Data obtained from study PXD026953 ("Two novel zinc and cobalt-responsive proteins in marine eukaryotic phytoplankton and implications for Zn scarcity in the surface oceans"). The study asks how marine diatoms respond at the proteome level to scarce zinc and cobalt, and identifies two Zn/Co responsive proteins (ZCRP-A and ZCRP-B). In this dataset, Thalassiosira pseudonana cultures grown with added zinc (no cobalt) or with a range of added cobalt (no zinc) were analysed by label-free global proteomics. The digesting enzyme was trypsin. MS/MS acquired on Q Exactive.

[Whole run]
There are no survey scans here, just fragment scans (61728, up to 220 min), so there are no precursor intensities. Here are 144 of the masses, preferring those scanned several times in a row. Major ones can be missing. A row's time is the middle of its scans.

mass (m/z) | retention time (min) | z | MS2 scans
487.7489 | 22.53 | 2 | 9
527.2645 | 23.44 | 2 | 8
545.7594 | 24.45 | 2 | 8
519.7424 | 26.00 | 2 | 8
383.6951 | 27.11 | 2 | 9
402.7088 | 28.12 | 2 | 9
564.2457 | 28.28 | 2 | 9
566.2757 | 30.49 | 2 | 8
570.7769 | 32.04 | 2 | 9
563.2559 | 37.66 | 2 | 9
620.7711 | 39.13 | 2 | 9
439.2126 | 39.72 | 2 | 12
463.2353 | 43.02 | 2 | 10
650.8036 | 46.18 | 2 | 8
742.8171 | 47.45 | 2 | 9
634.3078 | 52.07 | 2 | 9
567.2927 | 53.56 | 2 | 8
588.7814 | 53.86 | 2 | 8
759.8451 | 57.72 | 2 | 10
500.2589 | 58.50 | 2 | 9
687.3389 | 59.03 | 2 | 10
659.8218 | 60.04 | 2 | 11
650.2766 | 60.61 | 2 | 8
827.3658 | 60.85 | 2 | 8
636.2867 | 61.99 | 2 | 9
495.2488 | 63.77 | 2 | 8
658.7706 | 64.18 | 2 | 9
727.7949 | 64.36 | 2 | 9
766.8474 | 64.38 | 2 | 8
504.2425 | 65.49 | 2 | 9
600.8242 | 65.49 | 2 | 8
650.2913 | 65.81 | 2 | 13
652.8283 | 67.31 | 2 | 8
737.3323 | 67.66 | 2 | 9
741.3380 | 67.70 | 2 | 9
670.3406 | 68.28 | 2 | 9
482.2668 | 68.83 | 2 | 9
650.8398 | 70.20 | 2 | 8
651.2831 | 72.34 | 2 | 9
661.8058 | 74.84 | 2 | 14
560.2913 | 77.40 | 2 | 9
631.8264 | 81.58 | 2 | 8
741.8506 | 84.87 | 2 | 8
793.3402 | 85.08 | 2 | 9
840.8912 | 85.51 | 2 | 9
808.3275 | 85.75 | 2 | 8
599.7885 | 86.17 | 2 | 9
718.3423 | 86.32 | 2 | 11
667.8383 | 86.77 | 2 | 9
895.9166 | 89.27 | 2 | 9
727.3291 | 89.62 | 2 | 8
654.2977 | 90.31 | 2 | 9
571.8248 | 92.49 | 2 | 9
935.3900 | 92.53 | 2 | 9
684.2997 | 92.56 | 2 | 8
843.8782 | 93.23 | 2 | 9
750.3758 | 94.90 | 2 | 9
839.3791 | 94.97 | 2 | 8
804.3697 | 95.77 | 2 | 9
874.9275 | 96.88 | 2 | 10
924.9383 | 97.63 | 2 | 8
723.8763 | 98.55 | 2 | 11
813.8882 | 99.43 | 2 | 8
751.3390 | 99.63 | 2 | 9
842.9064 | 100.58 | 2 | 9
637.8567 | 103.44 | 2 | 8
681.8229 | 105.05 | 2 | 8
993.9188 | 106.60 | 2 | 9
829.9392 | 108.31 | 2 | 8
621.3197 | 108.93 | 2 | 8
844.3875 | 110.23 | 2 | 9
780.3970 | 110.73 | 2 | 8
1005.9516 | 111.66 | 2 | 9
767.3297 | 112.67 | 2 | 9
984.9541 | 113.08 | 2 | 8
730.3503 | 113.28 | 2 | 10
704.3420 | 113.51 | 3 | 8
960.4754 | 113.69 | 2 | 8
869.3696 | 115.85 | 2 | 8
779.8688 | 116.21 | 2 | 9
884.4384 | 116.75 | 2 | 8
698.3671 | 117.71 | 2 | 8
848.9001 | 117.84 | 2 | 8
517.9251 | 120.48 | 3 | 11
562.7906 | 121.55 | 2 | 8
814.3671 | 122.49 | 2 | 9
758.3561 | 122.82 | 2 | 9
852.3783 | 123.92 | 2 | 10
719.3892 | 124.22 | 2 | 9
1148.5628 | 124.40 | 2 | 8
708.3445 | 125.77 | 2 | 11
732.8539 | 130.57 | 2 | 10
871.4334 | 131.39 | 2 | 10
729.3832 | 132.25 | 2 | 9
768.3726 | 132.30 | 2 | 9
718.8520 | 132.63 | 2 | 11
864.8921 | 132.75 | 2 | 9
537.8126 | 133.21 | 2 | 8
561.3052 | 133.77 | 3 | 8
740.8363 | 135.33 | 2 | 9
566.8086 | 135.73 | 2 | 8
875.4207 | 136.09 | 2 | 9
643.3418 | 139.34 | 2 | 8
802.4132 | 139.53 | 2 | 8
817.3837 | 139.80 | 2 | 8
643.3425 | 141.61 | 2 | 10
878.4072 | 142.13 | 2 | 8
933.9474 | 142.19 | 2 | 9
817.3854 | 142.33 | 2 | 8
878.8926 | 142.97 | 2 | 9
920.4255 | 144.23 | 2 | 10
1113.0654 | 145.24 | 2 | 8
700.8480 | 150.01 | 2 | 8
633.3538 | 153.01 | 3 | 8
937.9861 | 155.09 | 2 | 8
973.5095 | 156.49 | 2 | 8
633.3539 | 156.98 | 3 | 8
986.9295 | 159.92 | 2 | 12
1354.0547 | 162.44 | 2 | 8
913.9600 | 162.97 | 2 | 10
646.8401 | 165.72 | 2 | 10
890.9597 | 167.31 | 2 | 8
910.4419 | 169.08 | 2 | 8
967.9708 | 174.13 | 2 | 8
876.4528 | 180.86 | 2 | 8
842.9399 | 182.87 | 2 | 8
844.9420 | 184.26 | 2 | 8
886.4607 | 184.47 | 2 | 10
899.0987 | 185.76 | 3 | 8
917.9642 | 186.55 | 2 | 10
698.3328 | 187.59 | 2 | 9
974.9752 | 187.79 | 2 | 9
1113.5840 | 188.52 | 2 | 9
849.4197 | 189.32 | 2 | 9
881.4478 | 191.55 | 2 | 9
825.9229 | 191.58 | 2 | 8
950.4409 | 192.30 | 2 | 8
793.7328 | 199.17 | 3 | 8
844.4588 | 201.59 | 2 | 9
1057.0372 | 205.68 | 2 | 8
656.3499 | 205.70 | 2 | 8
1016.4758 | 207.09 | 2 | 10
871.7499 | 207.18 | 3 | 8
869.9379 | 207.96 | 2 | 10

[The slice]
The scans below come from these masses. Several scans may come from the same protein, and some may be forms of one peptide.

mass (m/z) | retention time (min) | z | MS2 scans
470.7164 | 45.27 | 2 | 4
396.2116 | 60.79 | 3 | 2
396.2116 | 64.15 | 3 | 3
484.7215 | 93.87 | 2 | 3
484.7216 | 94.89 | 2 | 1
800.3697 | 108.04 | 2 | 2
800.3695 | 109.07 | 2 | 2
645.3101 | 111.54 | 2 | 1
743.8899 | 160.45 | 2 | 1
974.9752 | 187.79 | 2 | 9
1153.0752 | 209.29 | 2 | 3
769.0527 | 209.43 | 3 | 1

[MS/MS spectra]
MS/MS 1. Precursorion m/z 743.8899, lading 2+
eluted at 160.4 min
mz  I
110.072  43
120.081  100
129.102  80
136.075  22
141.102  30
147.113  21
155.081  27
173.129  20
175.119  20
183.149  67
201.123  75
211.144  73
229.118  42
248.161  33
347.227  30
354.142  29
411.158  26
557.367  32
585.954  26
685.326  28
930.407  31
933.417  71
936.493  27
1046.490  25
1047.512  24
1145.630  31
Likeliest peptide: DTHGWYGIPLVTK
ID confidence: 99%
Other contenders: -
From: Solute-binding protein family 5 domain-containing protein (THAPSDRAFT_bd938, B8LEL7, Thalassiosira pseudonana)
Explained peaks: 147.113 y1, 248.161 y2, 347.227 y3, 557.367 y5, 354.142 b3, 411.158 b4, 930.407 b8, 129.102 y1-H2O, 110.072 H immonium, 136.075 Y immonium

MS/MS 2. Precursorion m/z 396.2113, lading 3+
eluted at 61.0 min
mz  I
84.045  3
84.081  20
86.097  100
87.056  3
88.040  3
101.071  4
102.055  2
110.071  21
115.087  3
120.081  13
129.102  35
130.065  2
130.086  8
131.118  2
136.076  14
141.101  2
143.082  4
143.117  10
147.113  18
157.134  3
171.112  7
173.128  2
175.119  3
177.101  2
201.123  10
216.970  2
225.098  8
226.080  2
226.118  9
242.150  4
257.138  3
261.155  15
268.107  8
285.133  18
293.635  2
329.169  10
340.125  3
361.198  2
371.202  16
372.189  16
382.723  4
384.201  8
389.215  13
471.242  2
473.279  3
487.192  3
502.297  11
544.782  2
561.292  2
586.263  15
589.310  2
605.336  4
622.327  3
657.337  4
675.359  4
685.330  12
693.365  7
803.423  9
Likeliest peptide: VFHSDVIQNK
ID confidence: 99%
Other contenders: -
From: Solute-binding protein family 5 domain-containing protein (THAPSDRAFT_bd938, B8LEL7, Thalassiosira pseudonana)
Explained peaks: 147.113 y1, 261.155 y2, 389.215 y3, 502.297 y4, 803.423 y7, 384.201 b3, 471.242 b4, 586.263 b5, 293.635 b5²⁺, 685.330 b6, 129.102 y1-H2O, 130.086 y1-NH3, 371.202 y3-H2O, 372.189 y3-NH3, 657.337 a6, 225.098 HS internal, 242.150 IQ internal, 257.138 FH-CO internal, 285.133 FH internal, 340.125 HSD internal, 487.192 FHSD internal, 84.045 Q-NH3 immonium, 84.081 K-NH3 immonium, 86.097 L/I immonium, 87.056 N immonium, 88.040 D immonium, 101.071 Q immonium, 110.071 H immonium, 120.081 F immonium

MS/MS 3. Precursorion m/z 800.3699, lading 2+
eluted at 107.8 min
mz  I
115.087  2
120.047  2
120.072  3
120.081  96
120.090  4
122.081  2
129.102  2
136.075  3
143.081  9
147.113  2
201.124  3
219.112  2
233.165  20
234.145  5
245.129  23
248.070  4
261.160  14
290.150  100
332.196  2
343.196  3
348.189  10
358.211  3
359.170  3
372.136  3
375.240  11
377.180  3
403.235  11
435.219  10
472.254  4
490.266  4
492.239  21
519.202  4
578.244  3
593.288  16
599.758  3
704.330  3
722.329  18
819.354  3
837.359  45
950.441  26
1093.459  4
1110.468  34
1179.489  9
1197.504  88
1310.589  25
Likeliest peptide: AAFLSC[+57.0215]IDETGSNSK
ID confidence: 99%
Other contenders: -
From: Solute-binding protein family 5 domain-containing protein (THAPSDRAFT_bd938, B8LEL7, Thalassiosira pseudonana)
Explained peaks: 147.113 y1, 234.145 y2, 348.189 y3, 435.219 y4, 492.239 y5, 593.288 y6, 722.329 y7, 837.359 y8, 950.441 y9, 1110.468 y10, 1197.504 y11, 1310.589 y12, 143.081 b2, 290.150 b3, 403.235 b4, 490.266 b5, 129.102 y1-H2O, 819.354 y8-H2O, 1179.489 y11-H2O, 472.254 b5-H2O, 115.087 a2, 375.240 a4, 201.124 LS internal, 219.112 AF internal, 233.165 FL-CO internal, 248.070 SC[+57.0215] internal, 261.160 FL internal, 332.196 AFL internal, 120.081 F immonium

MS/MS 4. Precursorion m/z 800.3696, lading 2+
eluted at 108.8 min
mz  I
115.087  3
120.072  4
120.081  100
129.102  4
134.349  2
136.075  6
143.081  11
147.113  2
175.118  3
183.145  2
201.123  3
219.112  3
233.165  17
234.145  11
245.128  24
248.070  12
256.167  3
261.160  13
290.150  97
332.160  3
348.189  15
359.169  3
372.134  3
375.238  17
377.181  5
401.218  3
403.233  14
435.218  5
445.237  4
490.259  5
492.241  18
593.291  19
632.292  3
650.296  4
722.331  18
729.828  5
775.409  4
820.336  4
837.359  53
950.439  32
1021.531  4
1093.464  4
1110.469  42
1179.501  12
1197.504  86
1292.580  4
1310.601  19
Same precursor as scan 3. The peaks in common include that scan's y5, y6, y7, y8, y9, y10, y11 and y12.
Likeliest peptide: AAFLSC[+57.0215]IDETGSNSK
ID confidence: 99%
Other contenders: -
From: Solute-binding protein family 5 domain-containing protein (THAPSDRAFT_bd938, B8LEL7, Thalassiosira pseudonana)
Explained peaks: 147.113 y1, 234.145 y2, 348.189 y3, 435.218 y4, 492.241 y5, 593.291 y6, 722.331 y7, 837.359 y8, 950.439 y9, 1110.469 y10, 1197.504 y11, 1310.601 y12, 143.081 b2, 290.150 b3, 403.233 b4, 490.259 b5, 650.296 b6, 129.102 y1-H2O, 820.336 y8-NH3, 1179.501 y11-H2O, 1292.580 y12-H2O, 632.292 b6-H2O, 115.087 a2, 375.238 a4, 201.123 LS internal, 219.112 AF internal, 233.165 FL-CO internal, 248.070 SC[+57.0215] internal, 261.160 FL internal, 120.081 F immonium

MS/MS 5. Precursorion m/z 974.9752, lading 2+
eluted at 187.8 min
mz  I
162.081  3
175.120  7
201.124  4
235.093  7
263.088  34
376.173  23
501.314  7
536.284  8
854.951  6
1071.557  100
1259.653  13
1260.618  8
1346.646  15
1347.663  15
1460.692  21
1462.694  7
Likeliest peptide: MMILNSGMPPFNDINVR
ID confidence: 90%
Other contenders: -
From: Solute-binding protein family 5 domain-containing protein (THAPSDRAFT_bd938, B8LEL7, Thalassiosira pseudonana)
Explained peaks: 175.120 y1, 501.314 y4, 1071.557 y9, 536.284 y9²⁺, 1346.646 y12, 1460.692 y13, 263.088 b2, 376.173 b3, 235.093 a2

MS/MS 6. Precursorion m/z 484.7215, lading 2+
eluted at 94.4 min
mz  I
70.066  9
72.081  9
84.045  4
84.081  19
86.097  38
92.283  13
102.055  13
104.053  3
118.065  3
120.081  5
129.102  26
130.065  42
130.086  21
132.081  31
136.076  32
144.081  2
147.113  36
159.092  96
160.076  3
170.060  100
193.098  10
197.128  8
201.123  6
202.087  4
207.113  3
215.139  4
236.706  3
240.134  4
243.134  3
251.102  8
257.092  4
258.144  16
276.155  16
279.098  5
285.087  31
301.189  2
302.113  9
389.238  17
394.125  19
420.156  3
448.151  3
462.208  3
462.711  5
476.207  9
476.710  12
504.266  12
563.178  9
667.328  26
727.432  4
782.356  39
Likeliest peptide: WDYDLEK
ID confidence: 99%
Other contenders: -
From: Solute-binding protein family 5 domain-containing protein (THAPSDRAFT_bd938, B8LEL7, Thalassiosira pseudonana)
Explained peaks: 147.113 y1, 276.155 y2, 389.238 y3, 504.266 y4, 667.328 y5, 782.356 y6, 302.113 b2, 129.102 y1-H2O, 130.086 y1-NH3, 258.144 y2-H2O, 476.207 p-NH3²⁺, 215.139 LE-CO internal, 243.134 LE internal, 251.102 DY-CO internal, 279.098 DY internal, 394.125 DYD internal, 84.045 E-H2O immonium, 84.081 K-NH3 immonium, 86.097 L/I immonium, 102.055 E immonium, 136.076 Y immonium, 159.092 W immonium

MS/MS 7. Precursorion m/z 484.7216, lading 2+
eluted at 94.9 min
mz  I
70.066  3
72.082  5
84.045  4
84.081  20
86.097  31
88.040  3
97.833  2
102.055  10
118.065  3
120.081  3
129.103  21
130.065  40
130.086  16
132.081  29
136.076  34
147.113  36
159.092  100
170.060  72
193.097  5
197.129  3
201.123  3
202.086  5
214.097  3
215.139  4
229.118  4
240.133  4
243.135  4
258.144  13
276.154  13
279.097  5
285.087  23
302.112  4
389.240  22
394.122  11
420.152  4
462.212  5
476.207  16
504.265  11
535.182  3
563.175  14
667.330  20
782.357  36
The same precursor as scan 6. The peaks in common include scan 6's b2, y1, y2, y3, y4, y5 and y6.
Likeliest peptide: WDYDLEK
ID confidence: 99%
Other contenders: -
From: Solute-binding protein family 5 domain-containing protein (THAPSDRAFT_bd938, B8LEL7, Thalassiosira pseudonana)
Explained peaks: 147.113 y1, 276.154 y2, 389.240 y3, 504.265 y4, 667.330 y5, 782.357 y6, 302.112 b2, 129.103 y1-H2O, 130.086 y1-NH3, 258.144 y2-H2O, 476.207 p-NH3²⁺, 201.123 DL-CO internal, 215.139 LE-CO internal, 229.118 DL internal, 243.135 LE internal, 279.097 DY internal, 394.122 DYD internal, 84.045 E-H2O immonium, 84.081 K-NH3 immonium, 86.097 L/I immonium, 88.040 D immonium, 102.055 E immonium, 136.076 Y immonium, 159.092 W immonium

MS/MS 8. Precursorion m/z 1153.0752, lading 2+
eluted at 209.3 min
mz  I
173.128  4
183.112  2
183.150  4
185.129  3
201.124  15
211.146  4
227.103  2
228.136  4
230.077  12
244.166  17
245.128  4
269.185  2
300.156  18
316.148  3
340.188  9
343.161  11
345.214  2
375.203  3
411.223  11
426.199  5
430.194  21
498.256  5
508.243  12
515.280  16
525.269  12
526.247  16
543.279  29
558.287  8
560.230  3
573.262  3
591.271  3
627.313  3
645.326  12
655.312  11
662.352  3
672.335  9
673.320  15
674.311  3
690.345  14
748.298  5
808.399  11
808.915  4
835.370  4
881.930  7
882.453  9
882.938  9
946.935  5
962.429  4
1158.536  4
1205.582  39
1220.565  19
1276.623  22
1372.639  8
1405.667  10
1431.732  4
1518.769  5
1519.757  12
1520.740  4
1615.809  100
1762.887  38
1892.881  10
Likeliest peptide: TVDNIFPLEAPFC[+57.0215]DIDLTPK
ID confidence: 99%
Other contenders: -
From: Solute-binding protein family 5 domain-containing protein (THAPSDRAFT_bd938, B8LEL7, Thalassiosira pseudonana)
Explained peaks: 244.166 y2, 345.214 y3, 1205.582 y10, 1276.623 y11, 1405.667 y12, 1518.769 y13, 1615.809 y14, 808.399 y14²⁺, 1762.887 y15, 881.930 y15²⁺, 201.124 b2, 316.148 b3, 430.194 b4, 543.279 b5, 690.345 b6, 183.112 b2-H2O, 525.269 b5-H2O, 526.247 b5-NH3, 672.335 b6-H2O, 673.320 b6-NH3, 173.128 a2, 515.280 a5, 662.352 a6, 183.150 PL-CO internal, 211.146 PL internal, 228.136 NI internal, 230.077 DN internal, 245.128 FP internal, 340.188 PLE internal, 343.161 DNI internal, 375.203 NIF internal, 411.223 PLEA internal, 748.298 PFC[+57.0215]DID internal

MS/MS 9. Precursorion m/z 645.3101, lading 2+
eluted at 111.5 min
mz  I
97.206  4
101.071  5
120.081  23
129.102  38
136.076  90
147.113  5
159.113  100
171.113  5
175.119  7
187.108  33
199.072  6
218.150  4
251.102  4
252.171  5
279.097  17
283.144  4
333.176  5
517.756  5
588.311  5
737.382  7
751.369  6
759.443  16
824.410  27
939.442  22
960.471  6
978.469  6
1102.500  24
Likeliest peptide: SVYDSGSLFDAK with an M+1 precursor
ID confidence: 90%
Other contenders: -
From: 60S acidic ribosomal protein P0 (THAPSDRAFT_25812, B8CG46, Thalassiosira pseudonana)
Explained peaks: 147.113 y1, 218.150 y2, 333.176 y3, 737.382 y7, 824.410 y8, 939.442 y9, 1102.500 y10, 187.108 b2, 129.102 y1-H2O, 159.113 a2, 251.102 YD-CO internal, 279.097 YD internal, 120.081 F immonium, 136.076 Y immonium

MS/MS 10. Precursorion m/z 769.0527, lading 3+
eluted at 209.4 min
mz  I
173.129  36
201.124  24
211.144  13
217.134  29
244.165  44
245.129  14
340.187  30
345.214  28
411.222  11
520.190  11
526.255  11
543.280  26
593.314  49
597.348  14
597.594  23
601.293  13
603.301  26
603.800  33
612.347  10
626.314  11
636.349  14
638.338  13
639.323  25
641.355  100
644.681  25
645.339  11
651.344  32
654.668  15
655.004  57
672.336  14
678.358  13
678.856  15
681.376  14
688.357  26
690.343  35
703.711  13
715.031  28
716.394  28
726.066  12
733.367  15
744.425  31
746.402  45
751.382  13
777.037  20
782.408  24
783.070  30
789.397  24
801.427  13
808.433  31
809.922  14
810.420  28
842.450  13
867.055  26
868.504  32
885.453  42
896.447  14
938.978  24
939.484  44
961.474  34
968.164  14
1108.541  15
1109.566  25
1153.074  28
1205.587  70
The same neutral mass as scan 8, in a different charge state and at about the same time. The peaks in common include that scan's b2, b5, b6, y2, y3 and y10.
Likeliest peptide: TVDNIFPLEAPFC[+57.0215]DIDLTPK
ID confidence: 90%
Other contenders: -
From: Solute-binding protein family 5 domain-containing protein (THAPSDRAFT_bd938, B8LEL7, Thalassiosira pseudonana)
Explained peaks: 244.165 y2, 345.214 y3, 801.427 y7, 961.474 y8, 1108.541 y9, 1205.587 y10, 603.301 y10²⁺, 201.124 b2, 543.280 b5, 690.343 b6, 526.255 b5-NH3, 672.336 b6-H2O, 173.129 a2, 1153.074 p²⁺, 340.187 PLE internal, 411.222 PLEA internal, 520.190 PFC[+57.0215]D internal, 603.800 y10²⁺ M+1

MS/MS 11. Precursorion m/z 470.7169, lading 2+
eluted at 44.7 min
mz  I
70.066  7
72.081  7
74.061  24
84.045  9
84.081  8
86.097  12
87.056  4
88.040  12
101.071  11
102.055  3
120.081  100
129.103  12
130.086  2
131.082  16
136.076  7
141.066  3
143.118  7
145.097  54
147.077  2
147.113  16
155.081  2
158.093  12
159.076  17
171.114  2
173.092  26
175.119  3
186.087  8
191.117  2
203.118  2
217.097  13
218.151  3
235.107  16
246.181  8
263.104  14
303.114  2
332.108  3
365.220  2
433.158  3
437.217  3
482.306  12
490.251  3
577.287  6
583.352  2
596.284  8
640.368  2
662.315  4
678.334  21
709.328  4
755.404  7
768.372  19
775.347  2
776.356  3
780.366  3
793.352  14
Likeliest peptide: FDTSDEVK
ID confidence: 99%
Other contenders: -
From: Solute-binding protein family 5 domain-containing protein (THAPSDRAFT_bd938, B8LEL7, Thalassiosira pseudonana)
Explained peaks: 147.113 y1, 246.181 y2, 490.251 y4, 577.287 y5, 678.334 y6, 793.352 y7, 263.104 b2, 129.103 y1-H2O, 130.086 y1-NH3, 775.347 y7-H2O, 235.107 a2, 332.108 SDE internal, 433.158 TSDE internal, 72.081 V immonium, 74.061 T immonium, 84.045 E-H2O immonium, 84.081 K-NH3 immonium, 88.040 D immonium, 102.055 E immonium, 120.081 F immonium

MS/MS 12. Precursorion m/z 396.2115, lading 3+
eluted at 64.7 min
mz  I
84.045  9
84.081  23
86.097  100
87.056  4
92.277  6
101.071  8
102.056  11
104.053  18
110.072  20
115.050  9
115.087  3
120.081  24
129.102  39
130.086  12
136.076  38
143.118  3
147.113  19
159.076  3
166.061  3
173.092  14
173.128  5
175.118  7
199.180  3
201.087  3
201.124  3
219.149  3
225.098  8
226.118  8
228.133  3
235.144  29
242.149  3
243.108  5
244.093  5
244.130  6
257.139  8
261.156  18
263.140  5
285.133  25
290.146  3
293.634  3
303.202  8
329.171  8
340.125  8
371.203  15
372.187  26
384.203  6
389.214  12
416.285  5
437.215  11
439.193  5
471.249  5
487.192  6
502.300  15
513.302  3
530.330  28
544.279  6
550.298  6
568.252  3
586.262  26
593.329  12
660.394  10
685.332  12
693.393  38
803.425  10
The same precursor as scan 2, but 4 min later. The peaks in common include scan 2's b5, b5²⁺, b6, y1, y2, y3, y4 and y7.
Likeliest peptide: VFHSDVIQNK
ID confidence: 99%
Other contenders: -
From: Solute-binding protein family 5 domain-containing protein (THAPSDRAFT_bd938, B8LEL7, Thalassiosira pseudonana)
Explained peaks: 147.113 y1, 261.156 y2, 389.214 y3, 502.300 y4, 803.425 y7, 544.279 y9²⁺, 384.203 b3, 586.262 b5, 293.634 b5²⁺, 685.332 b6, 129.102 y1-H2O, 130.086 y1-NH3, 244.130 y2-NH3, 371.203 y3-H2O, 372.187 y3-NH3, 568.252 b5-H2O, 219.149 a2, 225.098 HS internal, 242.149 IQ internal, 243.108 QN internal, 257.139 FH-CO internal, 285.133 FH internal, 340.125 HSD internal, 439.193 HSDV internal, 487.192 FHSD internal, 84.045 Q-NH3 immonium, 84.081 K-NH3 immonium, 86.097 L/I immonium, 87.056 N immonium, 101.071 Q immonium, 110.072 H immonium, 120.081 F immonium

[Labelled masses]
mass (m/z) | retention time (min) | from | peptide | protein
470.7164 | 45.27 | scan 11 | FDTSDEVK | Solute-binding protein family 5 domain-containing protein (B8LEL7)
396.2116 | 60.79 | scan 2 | VFHSDVIQNK | Solute-binding protein family 5 domain-containing protein (B8LEL7)
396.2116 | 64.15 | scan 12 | VFHSDVIQNK | Solute-binding protein family 5 domain-containing protein (B8LEL7)
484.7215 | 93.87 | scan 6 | WDYDLEK | Solute-binding protein family 5 domain-containing protein (B8LEL7)
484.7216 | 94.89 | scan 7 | WDYDLEK | Solute-binding protein family 5 domain-containing protein (B8LEL7)
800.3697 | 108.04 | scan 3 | AAFLSC[+57.0215]IDETGSNSK | Solute-binding protein family 5 domain-containing protein (B8LEL7)
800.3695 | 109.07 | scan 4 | AAFLSC[+57.0215]IDETGSNSK | Solute-binding protein family 5 domain-containing protein (B8LEL7)
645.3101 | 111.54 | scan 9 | SVYDSGSLFDAK with an M+1 precursor | 60S acidic ribosomal protein P0 (B8CG46)
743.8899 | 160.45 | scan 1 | DTHGWYGIPLVTK | Solute-binding protein family 5 domain-containing protein (B8LEL7)
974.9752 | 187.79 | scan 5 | MMILNSGMPPFNDINVR | Solute-binding protein family 5 domain-containing protein (B8LEL7)
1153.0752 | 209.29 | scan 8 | TVDNIFPLEAPFC[+57.0215]DIDLTPK | Solute-binding protein family 5 domain-containing protein (B8LEL7)
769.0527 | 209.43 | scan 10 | TVDNIFPLEAPFC[+57.0215]DIDLTPK | Solute-binding protein family 5 domain-containing protein (B8LEL7)

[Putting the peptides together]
- Scans 1, 2, 3, 4, 5, 6, 7, 8, 10, 11 and 12: 7 peptides of Solute-binding protein family 5 domain-containing protein (THAPSDRAFT_bd938, B8LEL7, Thalassiosira pseudonana). These scans cover residues 308-320, 446-453, 490-516 and 539-580 of its 624 residues.